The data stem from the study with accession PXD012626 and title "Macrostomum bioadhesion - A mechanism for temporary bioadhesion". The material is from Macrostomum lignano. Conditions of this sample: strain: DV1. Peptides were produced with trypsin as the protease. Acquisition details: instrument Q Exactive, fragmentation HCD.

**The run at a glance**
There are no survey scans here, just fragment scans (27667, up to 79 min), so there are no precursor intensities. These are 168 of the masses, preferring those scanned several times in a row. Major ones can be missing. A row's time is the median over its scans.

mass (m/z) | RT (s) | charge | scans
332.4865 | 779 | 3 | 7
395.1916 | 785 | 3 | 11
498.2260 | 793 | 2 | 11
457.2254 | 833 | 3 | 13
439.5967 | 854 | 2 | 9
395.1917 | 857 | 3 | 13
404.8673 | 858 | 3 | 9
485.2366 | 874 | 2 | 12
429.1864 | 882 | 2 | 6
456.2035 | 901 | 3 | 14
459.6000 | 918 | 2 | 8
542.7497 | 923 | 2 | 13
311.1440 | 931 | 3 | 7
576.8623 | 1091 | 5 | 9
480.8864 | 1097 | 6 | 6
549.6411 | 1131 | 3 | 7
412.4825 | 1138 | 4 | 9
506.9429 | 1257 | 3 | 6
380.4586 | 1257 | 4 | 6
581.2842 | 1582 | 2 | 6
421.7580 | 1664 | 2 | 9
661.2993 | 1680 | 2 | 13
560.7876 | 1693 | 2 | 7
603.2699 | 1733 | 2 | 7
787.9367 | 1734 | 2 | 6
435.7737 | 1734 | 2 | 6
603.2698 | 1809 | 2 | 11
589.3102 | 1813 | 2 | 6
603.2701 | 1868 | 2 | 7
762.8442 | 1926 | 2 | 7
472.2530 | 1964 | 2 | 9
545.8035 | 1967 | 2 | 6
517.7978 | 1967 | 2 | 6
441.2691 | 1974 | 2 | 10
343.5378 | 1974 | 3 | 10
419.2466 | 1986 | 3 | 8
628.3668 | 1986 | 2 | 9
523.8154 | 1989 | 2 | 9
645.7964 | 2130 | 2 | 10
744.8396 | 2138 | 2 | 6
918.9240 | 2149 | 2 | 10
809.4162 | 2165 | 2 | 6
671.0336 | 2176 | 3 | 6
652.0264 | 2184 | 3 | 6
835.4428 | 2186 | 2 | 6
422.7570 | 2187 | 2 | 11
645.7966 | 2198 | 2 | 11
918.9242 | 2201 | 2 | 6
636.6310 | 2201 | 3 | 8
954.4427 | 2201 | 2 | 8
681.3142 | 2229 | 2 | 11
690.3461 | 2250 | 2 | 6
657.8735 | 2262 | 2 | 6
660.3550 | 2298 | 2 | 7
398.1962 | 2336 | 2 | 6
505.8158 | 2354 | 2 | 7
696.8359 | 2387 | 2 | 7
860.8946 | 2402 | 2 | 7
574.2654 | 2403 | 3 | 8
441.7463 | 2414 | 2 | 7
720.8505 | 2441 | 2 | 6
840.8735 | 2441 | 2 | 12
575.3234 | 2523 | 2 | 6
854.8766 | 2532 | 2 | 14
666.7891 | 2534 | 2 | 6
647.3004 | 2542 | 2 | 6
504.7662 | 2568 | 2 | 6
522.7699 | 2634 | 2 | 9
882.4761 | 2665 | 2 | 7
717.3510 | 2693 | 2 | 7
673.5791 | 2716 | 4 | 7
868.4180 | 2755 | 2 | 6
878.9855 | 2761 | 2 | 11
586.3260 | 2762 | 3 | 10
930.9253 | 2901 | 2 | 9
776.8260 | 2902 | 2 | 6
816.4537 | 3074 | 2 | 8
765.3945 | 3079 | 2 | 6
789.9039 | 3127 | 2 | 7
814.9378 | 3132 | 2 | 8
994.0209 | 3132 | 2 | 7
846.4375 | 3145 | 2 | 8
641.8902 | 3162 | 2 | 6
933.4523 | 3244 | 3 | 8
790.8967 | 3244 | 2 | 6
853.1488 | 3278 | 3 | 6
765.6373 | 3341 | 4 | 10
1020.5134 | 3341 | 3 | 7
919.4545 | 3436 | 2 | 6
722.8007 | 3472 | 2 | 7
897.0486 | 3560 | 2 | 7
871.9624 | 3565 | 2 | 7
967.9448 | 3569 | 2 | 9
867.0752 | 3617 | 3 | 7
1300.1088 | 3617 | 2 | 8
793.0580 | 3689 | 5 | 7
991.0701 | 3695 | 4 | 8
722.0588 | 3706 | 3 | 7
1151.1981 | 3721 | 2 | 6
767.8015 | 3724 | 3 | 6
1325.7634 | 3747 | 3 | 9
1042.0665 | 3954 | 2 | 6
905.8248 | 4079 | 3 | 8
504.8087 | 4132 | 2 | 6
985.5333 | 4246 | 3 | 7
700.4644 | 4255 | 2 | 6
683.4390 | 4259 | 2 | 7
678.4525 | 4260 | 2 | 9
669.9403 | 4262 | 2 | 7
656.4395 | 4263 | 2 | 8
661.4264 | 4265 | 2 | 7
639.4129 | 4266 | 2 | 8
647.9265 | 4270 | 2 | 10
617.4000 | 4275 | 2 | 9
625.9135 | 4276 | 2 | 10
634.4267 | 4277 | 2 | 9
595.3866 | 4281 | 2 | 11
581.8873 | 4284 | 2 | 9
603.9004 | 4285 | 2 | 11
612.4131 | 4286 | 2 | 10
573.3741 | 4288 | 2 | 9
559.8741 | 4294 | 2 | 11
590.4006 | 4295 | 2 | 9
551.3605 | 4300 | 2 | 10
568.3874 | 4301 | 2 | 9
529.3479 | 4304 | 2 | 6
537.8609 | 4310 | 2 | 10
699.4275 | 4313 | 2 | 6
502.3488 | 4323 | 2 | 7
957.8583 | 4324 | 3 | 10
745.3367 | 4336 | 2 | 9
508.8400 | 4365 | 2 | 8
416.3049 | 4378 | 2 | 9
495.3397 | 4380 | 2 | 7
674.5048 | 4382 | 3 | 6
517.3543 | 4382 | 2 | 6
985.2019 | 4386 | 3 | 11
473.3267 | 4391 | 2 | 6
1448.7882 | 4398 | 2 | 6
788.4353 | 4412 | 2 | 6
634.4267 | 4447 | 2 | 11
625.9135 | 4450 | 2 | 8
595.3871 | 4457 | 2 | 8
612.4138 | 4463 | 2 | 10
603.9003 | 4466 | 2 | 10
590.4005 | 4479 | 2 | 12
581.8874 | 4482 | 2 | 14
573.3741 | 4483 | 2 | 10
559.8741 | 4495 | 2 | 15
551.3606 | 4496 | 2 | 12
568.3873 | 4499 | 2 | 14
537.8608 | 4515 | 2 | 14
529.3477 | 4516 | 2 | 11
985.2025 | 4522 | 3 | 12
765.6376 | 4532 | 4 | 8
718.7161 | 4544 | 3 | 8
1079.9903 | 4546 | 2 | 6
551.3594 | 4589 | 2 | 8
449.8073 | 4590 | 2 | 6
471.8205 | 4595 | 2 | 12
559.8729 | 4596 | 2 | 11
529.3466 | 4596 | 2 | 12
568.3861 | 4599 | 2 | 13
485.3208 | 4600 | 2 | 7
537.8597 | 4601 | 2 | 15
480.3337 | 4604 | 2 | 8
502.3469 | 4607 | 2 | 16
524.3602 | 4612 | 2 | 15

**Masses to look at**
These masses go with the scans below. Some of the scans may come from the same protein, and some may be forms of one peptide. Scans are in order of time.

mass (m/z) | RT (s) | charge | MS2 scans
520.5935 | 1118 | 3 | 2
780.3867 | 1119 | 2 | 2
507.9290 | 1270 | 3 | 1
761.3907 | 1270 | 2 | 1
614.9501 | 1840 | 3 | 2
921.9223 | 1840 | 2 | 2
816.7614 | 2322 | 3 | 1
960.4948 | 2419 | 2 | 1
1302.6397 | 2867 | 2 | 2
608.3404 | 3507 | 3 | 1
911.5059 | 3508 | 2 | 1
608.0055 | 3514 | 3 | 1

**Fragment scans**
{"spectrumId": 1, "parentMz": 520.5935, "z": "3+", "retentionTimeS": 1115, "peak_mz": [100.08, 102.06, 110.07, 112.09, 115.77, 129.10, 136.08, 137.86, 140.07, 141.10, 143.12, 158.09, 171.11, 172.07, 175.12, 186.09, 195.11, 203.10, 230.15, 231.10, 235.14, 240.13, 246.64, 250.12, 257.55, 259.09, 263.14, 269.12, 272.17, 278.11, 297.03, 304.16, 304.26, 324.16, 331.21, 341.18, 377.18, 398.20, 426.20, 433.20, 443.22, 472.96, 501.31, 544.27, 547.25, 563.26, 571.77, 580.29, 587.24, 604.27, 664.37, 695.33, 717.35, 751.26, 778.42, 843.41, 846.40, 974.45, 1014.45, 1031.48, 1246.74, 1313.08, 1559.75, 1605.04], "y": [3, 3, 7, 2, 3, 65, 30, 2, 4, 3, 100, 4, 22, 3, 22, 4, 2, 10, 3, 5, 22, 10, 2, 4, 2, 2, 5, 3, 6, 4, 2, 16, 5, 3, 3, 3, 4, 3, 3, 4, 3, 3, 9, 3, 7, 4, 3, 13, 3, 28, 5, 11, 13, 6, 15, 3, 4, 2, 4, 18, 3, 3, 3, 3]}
Fragment ions: {"175.12": "y1 +R", "304.16": "y2 +E", "433.20": "y3 +E", "547.25": "y4 +N", "604.27": "y5 +G", "717.35": "y6 +L", "846.40": "y7 +E", "974.45": "y8 +Q", "1031.48": "y9 +G", "580.29": "y10^2 +K", "695.33": "y12^2 +TE", "171.11": "b2 +AV", "843.41": "b8", "158.09": "y1-NH3", "587.24": "y5-NH3", "1014.45": "y9-NH3", "571.77": "y10-NH3^2", "143.12": "a2", "1559.75": "precursor", "172.07": "GN internal", "186.09": "GQ internal", "203.10": "TE-CO internal", "231.10": "TE internal", "259.09": "EE internal", "443.22": "EKGQ internal", "102.06": "immonium E", "112.09": "immonium R-NH3"}
Candidates, best first:
  AVTEKGQELGNEER 99%
Protein: 14_3_3 domain-containing protein (A0A1I8IT57)

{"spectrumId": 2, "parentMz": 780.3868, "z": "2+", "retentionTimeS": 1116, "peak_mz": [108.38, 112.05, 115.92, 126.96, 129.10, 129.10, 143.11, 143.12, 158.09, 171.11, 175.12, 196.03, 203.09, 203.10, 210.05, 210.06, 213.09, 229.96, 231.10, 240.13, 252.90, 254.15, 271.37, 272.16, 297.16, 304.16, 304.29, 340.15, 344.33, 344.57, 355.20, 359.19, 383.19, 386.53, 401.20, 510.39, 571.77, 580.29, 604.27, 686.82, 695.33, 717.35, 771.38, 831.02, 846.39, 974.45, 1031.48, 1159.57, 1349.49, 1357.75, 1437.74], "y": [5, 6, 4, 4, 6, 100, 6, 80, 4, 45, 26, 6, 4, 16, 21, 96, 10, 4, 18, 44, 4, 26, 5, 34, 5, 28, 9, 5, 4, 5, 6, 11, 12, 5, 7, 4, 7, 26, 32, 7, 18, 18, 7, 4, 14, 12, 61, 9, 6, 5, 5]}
Same neutral mass as scan 1, in a different charge state and at about the same time. Recurring here: scan 1's y2, y5, y6, y7, y8, y9, y10^2 and y12^2.
Fragment ions: {"175.12": "y1 +R", "304.16": "y2 +E", "604.27": "y5 +GNE", "717.35": "y6 +L", "846.39": "y7 +E", "974.45": "y8 +Q", "1031.48": "y9 +G", "1159.57": "y10 +K", "580.29": "y10^2", "695.33": "y12^2 +TE", "171.11": "b2 +AV", "272.16": "b3 +T", "401.20": "b4 +E", "158.09": "y1-NH3", "571.77": "y10-NH3^2", "686.82": "y12-NH3^2", "254.15": "b3-H2O", "383.19": "b4-H2O", "143.12": "a2", "771.38": "precursor-H2O^2", "203.10": "TE-CO internal", "213.09": "TE-H2O internal", "231.10": "TE internal", "359.19": "TEK internal"}
Candidates, best first:
  AVTEKGQELGNEER 99%
Protein: 14_3_3 domain-containing protein (A0A1I8IT57)

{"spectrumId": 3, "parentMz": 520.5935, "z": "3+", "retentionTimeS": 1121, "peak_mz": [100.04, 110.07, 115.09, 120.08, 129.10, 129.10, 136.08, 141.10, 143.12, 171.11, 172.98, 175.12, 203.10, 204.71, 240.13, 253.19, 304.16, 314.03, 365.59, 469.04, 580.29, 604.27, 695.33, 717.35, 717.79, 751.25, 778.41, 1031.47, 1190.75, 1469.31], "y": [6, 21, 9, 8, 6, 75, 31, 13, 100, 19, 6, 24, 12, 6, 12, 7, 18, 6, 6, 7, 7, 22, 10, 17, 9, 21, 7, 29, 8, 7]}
The same precursor as scan 1 and at about the same time. Shared peaks include that scan's b2, y1, y2, y5, y6, y9, y10^2 and y12^2.
Fragment ions: {"175.12": "y1 +R", "304.16": "y2 +E", "604.27": "y5 +GNE", "717.35": "y6 +L", "1031.47": "y9 +GQE", "580.29": "y10^2 +K", "695.33": "y12^2 +TE", "171.11": "b2 +AV", "143.12": "a2"}
Candidates, best first:
  AVTEKGQELGNEER 99%
Protein: 14_3_3 domain-containing protein (A0A1I8IT57)

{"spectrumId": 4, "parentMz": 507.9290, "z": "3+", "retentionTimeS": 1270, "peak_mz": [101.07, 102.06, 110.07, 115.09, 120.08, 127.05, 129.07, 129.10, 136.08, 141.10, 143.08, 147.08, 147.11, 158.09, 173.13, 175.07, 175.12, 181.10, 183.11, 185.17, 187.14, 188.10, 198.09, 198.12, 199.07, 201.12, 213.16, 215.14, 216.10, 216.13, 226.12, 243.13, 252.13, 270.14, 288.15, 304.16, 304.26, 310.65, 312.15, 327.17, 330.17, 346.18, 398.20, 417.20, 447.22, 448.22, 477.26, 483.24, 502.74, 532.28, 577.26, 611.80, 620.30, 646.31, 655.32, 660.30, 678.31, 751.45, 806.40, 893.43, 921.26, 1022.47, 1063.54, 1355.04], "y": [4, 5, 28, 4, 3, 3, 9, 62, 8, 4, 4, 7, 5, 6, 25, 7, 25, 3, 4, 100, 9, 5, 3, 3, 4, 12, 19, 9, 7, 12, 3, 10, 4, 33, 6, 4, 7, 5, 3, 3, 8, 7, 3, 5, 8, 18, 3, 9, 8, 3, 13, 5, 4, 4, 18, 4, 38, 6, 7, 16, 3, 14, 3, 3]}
Fragment ions: {"175.12": "y1 +R", "304.16": "y2 +E", "448.22": "y4 +GS", "577.26": "y5 +E", "678.31": "y6 +T", "806.40": "y7 +K", "893.43": "y8 +S", "447.22": "y8^2", "1022.47": "y9 +E", "611.80": "y11^2 +SI", "655.32": "y12^2 +S", "213.16": "b2 +VI", "158.09": "y1-NH3", "216.10": "y4-NH3^2", "660.30": "y6-H2O", "502.74": "y9-H2O^2", "646.31": "y12-H2O^2", "185.17": "a2", "147.08": "SS-CO internal", "173.13": "IS-CO internal", "175.07": "SS internal", "183.11": "IS-H2O internal", "198.12": "SK-H2O internal", "201.12": "IS internal", "215.14": "IE-CO internal", "216.13": "SK internal", "243.13": "IE internal", "270.14": "ISS-H2O internal", "288.15": "ISS internal", "312.15": "SIE-H2O internal", "330.17": "SIE internal", "417.20": "SSIE internal", "102.06": "immonium E"}
Candidates, best first:
  VISSIESKTEGSER 99%
Protein: 14_3_3 domain-containing protein (A0A1I8IT57)

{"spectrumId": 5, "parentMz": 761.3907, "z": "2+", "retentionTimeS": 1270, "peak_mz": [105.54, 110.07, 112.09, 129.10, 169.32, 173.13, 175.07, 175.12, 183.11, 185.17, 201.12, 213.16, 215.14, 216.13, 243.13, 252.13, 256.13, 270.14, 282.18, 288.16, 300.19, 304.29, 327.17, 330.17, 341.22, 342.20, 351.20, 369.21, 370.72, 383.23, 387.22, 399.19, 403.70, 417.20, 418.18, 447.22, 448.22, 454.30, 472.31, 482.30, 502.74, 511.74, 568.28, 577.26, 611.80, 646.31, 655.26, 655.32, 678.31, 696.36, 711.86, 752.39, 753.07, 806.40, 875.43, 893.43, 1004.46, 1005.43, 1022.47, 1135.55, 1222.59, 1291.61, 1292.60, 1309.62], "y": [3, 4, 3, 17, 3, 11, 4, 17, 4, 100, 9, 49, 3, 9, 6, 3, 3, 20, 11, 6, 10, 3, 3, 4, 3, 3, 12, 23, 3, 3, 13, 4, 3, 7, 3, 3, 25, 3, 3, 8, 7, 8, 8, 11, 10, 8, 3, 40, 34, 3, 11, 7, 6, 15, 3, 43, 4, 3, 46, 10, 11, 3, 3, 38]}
The same neutral mass as scan 4, in a different charge state and at about the same time. Shared peaks include that scan's y5, y6, y7, y8, y8^2, y9, y11^2 and y12^2.
Fragment ions: {"175.12": "y1 +R", "448.22": "y4 +GSE", "577.26": "y5 +E", "678.31": "y6 +T", "806.40": "y7 +K", "403.70": "y7^2", "893.43": "y8 +S", "447.22": "y8^2", "1022.47": "y9 +E", "511.74": "y9^2", "1135.55": "y10 +I", "568.28": "y10^2", "1222.59": "y11 +S", "611.80": "y11^2", "1309.62": "y12 +S", "655.32": "y12^2", "711.86": "y13^2 +I", "213.16": "b2 +VI", "300.19": "b3 +S", "387.22": "b4 +S", "875.43": "y8-H2O", "1004.46": "y9-H2O", "502.74": "y9-H2O^2", "1291.61": "y12-H2O", "1292.60": "y12-NH3", "646.31": "y12-H2O^2", "282.18": "b3-H2O", "369.21": "b4-H2O", "482.30": "b5-H2O", "185.17": "a2", "752.39": "precursor-H2O^2", "173.13": "IS-CO internal", "175.07": "SS internal", "183.11": "IS-H2O internal", "201.12": "IS internal", "215.14": "IE-CO internal", "216.13": "SK internal", "243.13": "IE internal", "270.14": "ISS-H2O internal", "288.16": "ISS internal", "330.17": "SIE internal", "417.20": "SSIE internal", "112.09": "immonium R-NH3"}
Candidates, best first:
  VISSIESKTEGSER 99%
Protein: 14_3_3 domain-containing protein (A0A1I8IT57)

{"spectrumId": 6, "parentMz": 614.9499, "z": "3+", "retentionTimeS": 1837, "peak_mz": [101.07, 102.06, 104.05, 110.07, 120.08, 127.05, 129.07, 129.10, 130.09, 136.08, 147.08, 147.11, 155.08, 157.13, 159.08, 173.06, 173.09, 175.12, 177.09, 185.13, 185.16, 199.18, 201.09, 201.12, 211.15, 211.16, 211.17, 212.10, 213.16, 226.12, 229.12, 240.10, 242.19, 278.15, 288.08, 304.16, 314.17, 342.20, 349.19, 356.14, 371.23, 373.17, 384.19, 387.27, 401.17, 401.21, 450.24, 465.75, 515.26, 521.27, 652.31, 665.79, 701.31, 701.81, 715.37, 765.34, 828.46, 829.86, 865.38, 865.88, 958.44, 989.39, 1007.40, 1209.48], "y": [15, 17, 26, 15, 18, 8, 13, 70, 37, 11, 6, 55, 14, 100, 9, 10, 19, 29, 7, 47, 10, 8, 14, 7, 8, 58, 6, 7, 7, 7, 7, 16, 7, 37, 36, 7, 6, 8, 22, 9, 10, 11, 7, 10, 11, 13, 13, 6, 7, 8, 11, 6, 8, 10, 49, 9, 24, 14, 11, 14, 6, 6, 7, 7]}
Fragment ions: {"147.11": "y1 +K", "278.15": "y2 +M", "349.19": "y3 +A", "450.24": "y4 +T", "521.27": "y5 +A", "652.31": "y6 +M", "665.79": "y11^2", "701.31": "y12^2 +A", "765.34": "y13^2 +Q", "829.86": "y14^2 +E", "865.38": "y15^2 +A", "185.13": "b2 +LA", "314.17": "b3 +E", "129.10": "y1-H2O", "130.09": "y1-NH3", "157.13": "a2", "101.07": "immonium Q", "102.06": "immonium E", "104.05": "immonium M", "136.08": "immonium Y", "701.81": "y12^2 13C", "865.88": "y15^2 13C"}
Candidates, best first:
  LAEQAERYDDMATAMK 99%
Protein: 14_3_3 domain-containing protein (A0A1I8IT57)

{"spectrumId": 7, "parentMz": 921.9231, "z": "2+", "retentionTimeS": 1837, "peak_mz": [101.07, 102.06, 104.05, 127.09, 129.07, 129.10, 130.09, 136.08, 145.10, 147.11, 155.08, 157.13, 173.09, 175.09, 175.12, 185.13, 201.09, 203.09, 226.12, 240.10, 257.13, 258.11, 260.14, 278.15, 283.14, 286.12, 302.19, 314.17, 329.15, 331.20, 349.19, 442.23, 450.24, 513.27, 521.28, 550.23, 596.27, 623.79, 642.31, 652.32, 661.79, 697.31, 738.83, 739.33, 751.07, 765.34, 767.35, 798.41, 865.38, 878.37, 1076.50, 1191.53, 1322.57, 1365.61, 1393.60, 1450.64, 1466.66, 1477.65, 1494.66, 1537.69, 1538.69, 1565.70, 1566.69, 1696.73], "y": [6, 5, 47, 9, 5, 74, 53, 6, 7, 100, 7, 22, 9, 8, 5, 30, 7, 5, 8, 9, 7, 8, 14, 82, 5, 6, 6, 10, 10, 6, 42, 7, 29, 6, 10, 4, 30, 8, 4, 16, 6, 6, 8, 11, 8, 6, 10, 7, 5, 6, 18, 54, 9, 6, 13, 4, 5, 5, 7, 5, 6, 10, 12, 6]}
The same neutral mass as scan 6, at another charge and at about the same time. The peaks in common include that scan's y1, y2, y3, y4, y5, y6, y13^2 and y15^2.
Fragment ions: {"147.11": "y1 +K", "278.15": "y2 +M", "349.19": "y3 +A", "450.24": "y4 +T", "521.28": "y5 +A", "652.32": "y6 +M", "767.35": "y7 +D", "765.34": "y13^2", "865.38": "y15^2 +AE", "185.13": "b2 +LA", "314.17": "b3 +E", "442.23": "b4 +Q", "513.27": "b5 +A", "642.31": "b6 +E", "798.41": "b7 +R", "1076.50": "b9 +YD", "1191.53": "b10 +D", "596.27": "b10^2", "1322.57": "b11 +M", "661.79": "b11^2", "1393.60": "b12 +A", "697.31": "b12^2", "1494.66": "b13 +T", "1565.70": "b14 +A", "1696.73": "b15 +M", "129.10": "y1-H2O", "130.09": "y1-NH3", "260.14": "y2-H2O", "738.83": "b13-H2O^2", "157.13": "a2", "1365.61": "a12", "1466.66": "a13", "1537.69": "a14", "145.10": "AT-CO internal", "155.08": "AT-H2O internal", "173.09": "AT internal", "175.09": "MA-CO internal", "201.09": "AE internal", "203.09": "MA internal", "240.10": "EQ-H2O internal", "258.11": "EQ internal", "329.15": "AEQ internal", "101.07": "immonium Q", "102.06": "immonium E", "104.05": "immonium M", "136.08": "immonium Y", "739.33": "b13-H2O^2 13C", "1538.69": "a14 13C"}
Candidates, best first:
  LAEQAERYDDMATAMK 99%
Protein: 14_3_3 domain-containing protein (A0A1I8IT57)

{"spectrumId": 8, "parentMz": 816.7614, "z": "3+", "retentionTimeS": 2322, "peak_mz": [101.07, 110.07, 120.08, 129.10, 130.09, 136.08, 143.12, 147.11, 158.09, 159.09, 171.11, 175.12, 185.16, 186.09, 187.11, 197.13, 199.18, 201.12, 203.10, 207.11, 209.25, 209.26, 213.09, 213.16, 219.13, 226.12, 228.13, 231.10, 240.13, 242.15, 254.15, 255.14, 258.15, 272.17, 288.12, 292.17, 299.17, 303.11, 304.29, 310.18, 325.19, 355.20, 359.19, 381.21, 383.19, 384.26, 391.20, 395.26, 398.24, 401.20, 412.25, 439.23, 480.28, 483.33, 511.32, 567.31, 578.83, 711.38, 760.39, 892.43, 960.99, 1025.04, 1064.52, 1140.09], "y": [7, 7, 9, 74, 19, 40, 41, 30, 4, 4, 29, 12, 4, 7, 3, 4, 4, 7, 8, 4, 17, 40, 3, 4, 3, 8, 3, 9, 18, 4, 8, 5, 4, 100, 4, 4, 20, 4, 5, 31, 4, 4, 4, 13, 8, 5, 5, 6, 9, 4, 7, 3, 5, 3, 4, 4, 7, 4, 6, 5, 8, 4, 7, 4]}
Fragment ions: {"147.11": "y1 +K", "310.18": "y2 +Y", "381.21": "y3 +A", "480.28": "y4 +V", "567.31": "y5 +S", "171.11": "b2 +AV", "401.20": "b4 +TE", "129.10": "y1-H2O", "130.09": "y1-NH3", "292.17": "y2-H2O", "254.15": "b3-H2O", "383.19": "b4-H2O", "143.12": "a2", "240.13": "SVA-H2O internal", "258.15": "SVA internal", "359.19": "TEK internal", "101.07": "immonium Q", "136.08": "immonium Y"}
Candidates, best first:
  AVTEKGQELGNEERNLLSVAYK 90%
Protein: 14_3_3 domain-containing protein (A0A1I8IT57)

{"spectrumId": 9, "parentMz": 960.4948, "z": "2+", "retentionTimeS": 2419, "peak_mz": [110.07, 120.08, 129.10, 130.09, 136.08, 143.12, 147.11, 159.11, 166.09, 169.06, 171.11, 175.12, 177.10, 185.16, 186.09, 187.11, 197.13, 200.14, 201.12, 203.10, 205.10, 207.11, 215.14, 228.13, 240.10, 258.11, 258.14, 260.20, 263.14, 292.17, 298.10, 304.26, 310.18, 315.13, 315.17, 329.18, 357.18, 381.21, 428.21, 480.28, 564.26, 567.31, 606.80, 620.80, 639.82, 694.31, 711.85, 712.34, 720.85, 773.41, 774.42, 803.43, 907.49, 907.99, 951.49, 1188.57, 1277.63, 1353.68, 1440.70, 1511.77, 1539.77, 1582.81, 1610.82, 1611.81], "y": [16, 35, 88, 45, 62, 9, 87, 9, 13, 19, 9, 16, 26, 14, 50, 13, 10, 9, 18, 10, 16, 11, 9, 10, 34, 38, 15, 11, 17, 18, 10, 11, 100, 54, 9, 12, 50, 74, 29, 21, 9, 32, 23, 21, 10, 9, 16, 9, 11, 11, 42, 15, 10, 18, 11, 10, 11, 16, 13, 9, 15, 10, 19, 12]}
Relative to scan 8, the neutral mass is about 528.29 Da lighter. Shared peaks include scan 8's y1, y2, y3, y4 and y5.
Fragment ions: {"147.11": "y1 +K", "310.18": "y2 +Y", "381.21": "y3 +A", "480.28": "y4 +V", "567.31": "y5 +S", "803.43": "y14^2", "186.09": "b2 +GQ", "315.13": "b3 +E", "428.21": "b4 +L", "564.26": "b10^2", "620.80": "b11^2 +L", "1353.68": "b12 +L", "1440.70": "b13 +S", "720.85": "b13^2", "1539.77": "b14 +V", "1610.82": "b15 +A", "129.10": "y1-H2O", "130.09": "y1-NH3", "292.17": "y2-H2O", "169.06": "b2-NH3", "298.10": "b3-NH3", "711.85": "b13-H2O^2", "712.34": "b13-NH3^2", "951.49": "precursor-H2O^2", "143.12": "LG-CO internal", "159.11": "SV-CO internal", "171.11": "LG internal", "187.11": "SV internal", "200.14": "NL-CO internal", "201.12": "LS internal", "228.13": "NL internal", "240.10": "QE-H2O internal", "258.11": "QE internal", "258.14": "SVA internal", "136.08": "immonium Y"}
Candidates, best first:
  GQELGNEERNLLSVAYK 99%
Protein: 14_3_3 domain-containing protein (A0A1I8IT57)

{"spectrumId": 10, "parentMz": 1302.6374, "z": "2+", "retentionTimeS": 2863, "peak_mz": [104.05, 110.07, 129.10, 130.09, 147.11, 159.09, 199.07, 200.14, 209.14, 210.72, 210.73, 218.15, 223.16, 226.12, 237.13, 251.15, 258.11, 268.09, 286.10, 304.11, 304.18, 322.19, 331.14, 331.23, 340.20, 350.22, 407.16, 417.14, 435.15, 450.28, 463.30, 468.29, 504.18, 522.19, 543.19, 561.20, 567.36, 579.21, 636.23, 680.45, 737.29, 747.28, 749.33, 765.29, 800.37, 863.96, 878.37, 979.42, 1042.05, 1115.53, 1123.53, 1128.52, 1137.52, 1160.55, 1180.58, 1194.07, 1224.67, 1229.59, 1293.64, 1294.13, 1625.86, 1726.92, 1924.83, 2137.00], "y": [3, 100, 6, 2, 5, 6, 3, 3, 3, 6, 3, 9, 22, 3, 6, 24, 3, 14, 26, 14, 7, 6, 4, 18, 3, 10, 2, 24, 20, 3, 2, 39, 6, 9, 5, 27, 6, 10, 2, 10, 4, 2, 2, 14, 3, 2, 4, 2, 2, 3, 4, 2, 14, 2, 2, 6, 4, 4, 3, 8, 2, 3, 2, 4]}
Fragment ions: {"147.11": "y1 +K", "218.15": "y2 +A", "331.23": "y3 +I", "468.29": "y4 +H", "567.36": "y5 +V", "680.45": "y6 +L", "1224.67": "y11", "1625.86": "y15", "1726.92": "y16 +T", "863.96": "y16^2", "1042.05": "y19^2 +GWL", "304.11": "b3 +[+42.0106]-SSS", "435.15": "b4 +M", "522.19": "b5 +S", "579.21": "b6 +G", "765.29": "b7 +W", "878.37": "b8 +L", "979.42": "b9 +T", "1924.83": "b18", "2137.00": "b20 +LV", "1137.52": "b21^2 +H", "1194.07": "b22^2 +I", "1229.59": "b23^2 +A", "129.10": "y1-H2O", "130.09": "y1-NH3", "200.14": "y2-H2O", "450.28": "y4-H2O", "199.07": "b2-H2O", "286.10": "b3-H2O", "417.14": "b4-H2O", "504.18": "b5-H2O", "561.20": "b6-H2O", "747.28": "b7-H2O", "1128.52": "b21-H2O^2", "407.16": "a4", "737.29": "a7", "1293.64": "precursor-H2O^2", "1294.13": "precursor-NH3^2", "209.14": "VH-CO internal", "223.16": "HI-CO internal", "237.13": "VH internal", "251.15": "HI internal", "322.19": "HIA internal", "331.14": "SGW internal", "350.22": "LVH internal", "463.30": "LVHI internal", "104.05": "immonium M", "110.07": "immonium H", "159.09": "immonium W"}
Candidates, best first:
  [+42.0106]-SSSMSGWLTSSNISGREDLVHIAK 99%
Protein: 14_3_3 domain-containing protein (A0A1I8IT57)

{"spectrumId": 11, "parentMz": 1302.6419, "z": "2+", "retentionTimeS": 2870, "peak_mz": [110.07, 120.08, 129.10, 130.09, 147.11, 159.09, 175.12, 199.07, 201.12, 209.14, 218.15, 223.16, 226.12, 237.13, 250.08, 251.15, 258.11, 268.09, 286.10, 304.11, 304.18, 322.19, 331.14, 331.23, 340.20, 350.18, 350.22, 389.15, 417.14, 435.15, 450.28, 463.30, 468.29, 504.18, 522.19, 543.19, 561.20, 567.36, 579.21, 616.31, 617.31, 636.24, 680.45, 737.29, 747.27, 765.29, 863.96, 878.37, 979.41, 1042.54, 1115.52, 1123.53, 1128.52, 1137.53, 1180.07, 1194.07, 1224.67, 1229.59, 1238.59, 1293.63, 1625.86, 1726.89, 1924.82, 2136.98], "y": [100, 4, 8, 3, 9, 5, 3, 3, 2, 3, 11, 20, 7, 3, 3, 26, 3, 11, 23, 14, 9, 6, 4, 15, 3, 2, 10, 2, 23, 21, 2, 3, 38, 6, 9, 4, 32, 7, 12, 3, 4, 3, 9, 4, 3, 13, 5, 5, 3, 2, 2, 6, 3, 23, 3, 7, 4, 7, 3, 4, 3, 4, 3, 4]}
The same precursor as scan 10 and at about the same time. Shared peaks include scan 10's y2, y3, y4, y5, y6, y11, y15 and y16^2.
Fragment ions: {"147.11": "y1 +K", "218.15": "y2 +A", "331.23": "y3 +I", "468.29": "y4 +H", "567.36": "y5 +V", "680.45": "y6 +L", "1224.67": "y11", "1625.86": "y15", "863.96": "y16^2 +T", "304.11": "b3 +[+42.0106]-SSS", "435.15": "b4 +M", "522.19": "b5 +S", "579.21": "b6 +G", "765.29": "b7 +W", "878.37": "b8 +L", "979.41": "b9 +T", "1924.82": "b18", "2136.98": "b20 +LV", "1137.53": "b21^2 +H", "1194.07": "b22^2 +I", "1229.59": "b23^2 +A", "129.10": "y1-H2O", "130.09": "y1-NH3", "201.12": "y2-NH3", "450.28": "y4-H2O", "199.07": "b2-H2O", "286.10": "b3-H2O", "417.14": "b4-H2O", "504.18": "b5-H2O", "561.20": "b6-H2O", "747.27": "b7-H2O", "1128.52": "b21-H2O^2", "737.29": "a7", "1293.63": "precursor-H2O^2", "209.14": "VH-CO internal", "223.16": "HI-CO internal", "237.13": "VH internal", "251.15": "HI internal", "322.19": "HIA internal", "331.14": "SGW internal", "350.22": "LVH internal", "463.30": "LVHI internal", "110.07": "immonium H", "159.09": "immonium W"}
Candidates, best first:
  [+42.0106]-SSSMSGWLTSSNISGREDLVHIAK 99%
Protein: 14_3_3 domain-containing protein (A0A1I8IT57)

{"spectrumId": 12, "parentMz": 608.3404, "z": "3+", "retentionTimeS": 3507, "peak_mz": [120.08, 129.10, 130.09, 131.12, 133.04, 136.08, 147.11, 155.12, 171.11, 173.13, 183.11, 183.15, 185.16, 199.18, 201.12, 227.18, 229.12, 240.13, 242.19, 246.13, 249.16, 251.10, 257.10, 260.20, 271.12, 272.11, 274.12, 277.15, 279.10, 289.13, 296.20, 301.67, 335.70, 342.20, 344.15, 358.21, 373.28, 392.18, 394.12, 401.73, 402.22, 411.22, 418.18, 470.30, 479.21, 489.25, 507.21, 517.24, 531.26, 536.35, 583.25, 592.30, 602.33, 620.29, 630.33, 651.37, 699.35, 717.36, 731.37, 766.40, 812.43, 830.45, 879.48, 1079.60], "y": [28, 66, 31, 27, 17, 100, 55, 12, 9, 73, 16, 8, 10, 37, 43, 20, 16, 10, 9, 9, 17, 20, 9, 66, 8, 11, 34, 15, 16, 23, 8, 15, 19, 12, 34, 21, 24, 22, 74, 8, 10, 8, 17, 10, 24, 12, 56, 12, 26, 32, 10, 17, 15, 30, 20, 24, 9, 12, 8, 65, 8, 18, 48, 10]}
Fragment ions: {"147.11": "y1 +K", "260.20": "y2 +I", "373.28": "y3 +L", "536.35": "y4 +Y", "651.37": "y5 +D", "766.40": "y6 +D", "879.48": "y7 +L", "1079.60": "y9 +SL", "274.12": "b2 +IC[+57.0215]", "402.22": "b3 +K", "531.26": "b4 +E", "630.33": "b5 +V", "830.45": "b7 +LS", "129.10": "y1-H2O", "130.09": "y1-NH3", "242.19": "y2-H2O", "812.43": "b7-H2O", "246.13": "a2", "602.33": "precursor-NH3^3", "342.20": "EVL internal", "344.15": "LDD internal", "392.18": "DYL internal", "394.12": "DDY internal", "418.18": "C[+57.0215]KE internal", "470.30": "KEVL internal", "507.21": "LDDY internal", "517.24": "C[+57.0215]KEV internal", "133.04": "immonium C(cam)", "136.08": "immonium Y"}
Candidates, best first:
  IC[+57.0215]KEVLSLLDDYLIK selected as M+1 99%
Protein: 14_3_3 domain-containing protein (A0A1I8IT57)

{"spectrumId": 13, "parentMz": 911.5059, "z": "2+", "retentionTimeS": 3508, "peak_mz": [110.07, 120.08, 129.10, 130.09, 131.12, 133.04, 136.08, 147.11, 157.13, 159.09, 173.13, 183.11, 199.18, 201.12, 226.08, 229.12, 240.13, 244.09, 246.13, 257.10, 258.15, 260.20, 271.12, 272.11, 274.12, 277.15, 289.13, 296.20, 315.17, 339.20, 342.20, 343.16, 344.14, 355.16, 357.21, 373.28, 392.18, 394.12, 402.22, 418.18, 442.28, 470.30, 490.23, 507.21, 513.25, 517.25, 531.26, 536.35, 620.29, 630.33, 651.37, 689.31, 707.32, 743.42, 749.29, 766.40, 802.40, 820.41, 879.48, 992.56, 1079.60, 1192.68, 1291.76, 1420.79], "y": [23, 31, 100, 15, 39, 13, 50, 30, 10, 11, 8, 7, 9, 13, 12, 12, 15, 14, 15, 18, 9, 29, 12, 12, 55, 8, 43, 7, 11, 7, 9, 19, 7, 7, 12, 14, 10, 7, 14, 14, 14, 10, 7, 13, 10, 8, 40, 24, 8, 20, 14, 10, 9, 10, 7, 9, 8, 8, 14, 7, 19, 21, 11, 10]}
Fragment ions: {"147.11": "y1 +K", "260.20": "y2 +I", "373.28": "y3 +L", "536.35": "y4 +Y", "651.37": "y5 +D", "766.40": "y6 +D", "879.48": "y7 +L", "992.56": "y8 +L", "1079.60": "y9 +S", "1192.68": "y10 +L", "1291.76": "y11 +V", "1420.79": "y12 +E", "274.12": "b2 +IC[+57.0215]", "402.22": "b3 +K", "531.26": "b4 +E", "630.33": "b5 +V", "743.42": "b6 +L", "129.10": "y1-H2O", "130.09": "y1-NH3", "513.25": "b4-H2O", "246.13": "a2", "173.13": "LS-CO internal", "183.11": "LS-H2O internal", "201.12": "LS internal", "229.12": "EV internal", "240.13": "KE-H2O internal", "258.15": "KE internal", "277.15": "YL internal", "289.13": "C[+57.0215]K internal", "339.20": "KEV-H2O internal", "342.20": "EVL internal", "344.14": "LDD internal", "357.21": "KEV internal", "392.18": "DYL internal", "394.12": "DDY internal", "418.18": "C[+57.0215]KE internal", "470.30": "KEVL internal", "507.21": "LDDY internal", "517.25": "C[+57.0215]KEV internal", "133.04": "immonium C(cam)", "136.08": "immonium Y"}
Candidates, best first:
  IC[+57.0215]KEVLSLLDDYLIK 99%
Protein: 14_3_3 domain-containing protein (A0A1I8IT57)

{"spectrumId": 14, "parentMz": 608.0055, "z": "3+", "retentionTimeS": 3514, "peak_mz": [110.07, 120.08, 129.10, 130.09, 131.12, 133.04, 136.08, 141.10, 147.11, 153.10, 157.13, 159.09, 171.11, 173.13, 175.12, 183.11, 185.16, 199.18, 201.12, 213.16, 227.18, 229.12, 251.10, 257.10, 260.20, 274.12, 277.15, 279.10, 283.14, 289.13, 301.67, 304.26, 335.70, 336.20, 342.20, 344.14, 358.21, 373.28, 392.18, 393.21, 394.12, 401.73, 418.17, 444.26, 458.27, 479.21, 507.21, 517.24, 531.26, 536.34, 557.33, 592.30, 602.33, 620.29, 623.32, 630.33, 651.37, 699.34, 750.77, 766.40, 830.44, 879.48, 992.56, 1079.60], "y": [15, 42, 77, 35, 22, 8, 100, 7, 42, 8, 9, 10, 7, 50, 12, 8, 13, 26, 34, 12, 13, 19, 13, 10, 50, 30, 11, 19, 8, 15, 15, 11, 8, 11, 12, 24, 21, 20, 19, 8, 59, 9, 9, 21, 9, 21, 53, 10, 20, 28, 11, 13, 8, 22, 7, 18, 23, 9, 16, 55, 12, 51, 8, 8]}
Same neutral mass as scan 13, at another charge and at about the same time. The peaks in common include that scan's y2, y3, y4, y5, y6, y7, y8 and y9.
Fragment ions: {"147.11": "y1 +K", "260.20": "y2 +I", "373.28": "y3 +L", "536.34": "y4 +Y", "651.37": "y5 +D", "766.40": "y6 +D", "879.48": "y7 +L", "992.56": "y8 +L", "1079.60": "y9 +S", "274.12": "b2 +IC[+57.0215]", "531.26": "b4 +KE", "630.33": "b5 +V", "830.44": "b7 +LS", "129.10": "y1-H2O", "130.09": "y1-NH3", "602.33": "precursor-NH3^3", "342.20": "EVL internal", "344.14": "LDD internal", "392.18": "DYL internal", "394.12": "DDY internal", "418.17": "C[+57.0215]KE internal", "507.21": "LDDY internal", "517.24": "C[+57.0215]KEV internal", "133.04": "immonium C(cam)", "136.08": "immonium Y"}
Candidates, best first:
  IC[+57.0215]KEVLSLLDDYLIK 99%
Protein: 14_3_3 domain-containing protein (A0A1I8IT57)

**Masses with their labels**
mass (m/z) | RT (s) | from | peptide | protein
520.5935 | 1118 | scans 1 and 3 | AVTEKGQELGNEER | 14_3_3 domain-containing protein (A0A1I8IT57)
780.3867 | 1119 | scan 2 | AVTEKGQELGNEER | 14_3_3 domain-containing protein (A0A1I8IT57)
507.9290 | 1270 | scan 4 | VISSIESKTEGSER | 14_3_3 domain-containing protein (A0A1I8IT57)
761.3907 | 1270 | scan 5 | VISSIESKTEGSER | 14_3_3 domain-containing protein (A0A1I8IT57)
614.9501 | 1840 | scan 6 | LAEQAERYDDMATAMK | 14_3_3 domain-containing protein (A0A1I8IT57)
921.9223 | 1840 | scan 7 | LAEQAERYDDMATAMK | 14_3_3 domain-containing protein (A0A1I8IT57)
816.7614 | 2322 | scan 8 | AVTEKGQELGNEERNLLSVAYK | 14_3_3 domain-containing protein (A0A1I8IT57)
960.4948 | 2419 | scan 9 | GQELGNEERNLLSVAYK | 14_3_3 domain-containing protein (A0A1I8IT57)
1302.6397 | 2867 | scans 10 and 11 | [+42.0106]-SSSMSGWLTSSNISGREDLVHIAK | 14_3_3 domain-containing protein (A0A1I8IT57)
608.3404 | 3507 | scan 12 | IC[+57.0215]KEVLSLLDDYLIK selected as M+1 | 14_3_3 domain-containing protein (A0A1I8IT57)
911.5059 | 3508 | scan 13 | IC[+57.0215]KEVLSLLDDYLIK | 14_3_3 domain-containing protein (A0A1I8IT57)
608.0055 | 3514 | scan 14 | IC[+57.0215]KEVLSLLDDYLIK | 14_3_3 domain-containing protein (A0A1I8IT57)

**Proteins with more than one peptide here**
- Scans 1, 2, 3, 4, 5, 6, 7, 8, 9, 10, 11, 12, 13 and 14: 7 peptides of 14_3_3 domain-containing protein (A0A1I8IT57). These scans cover residues 2-63, 75-88 and 107-121 of its 367 residues.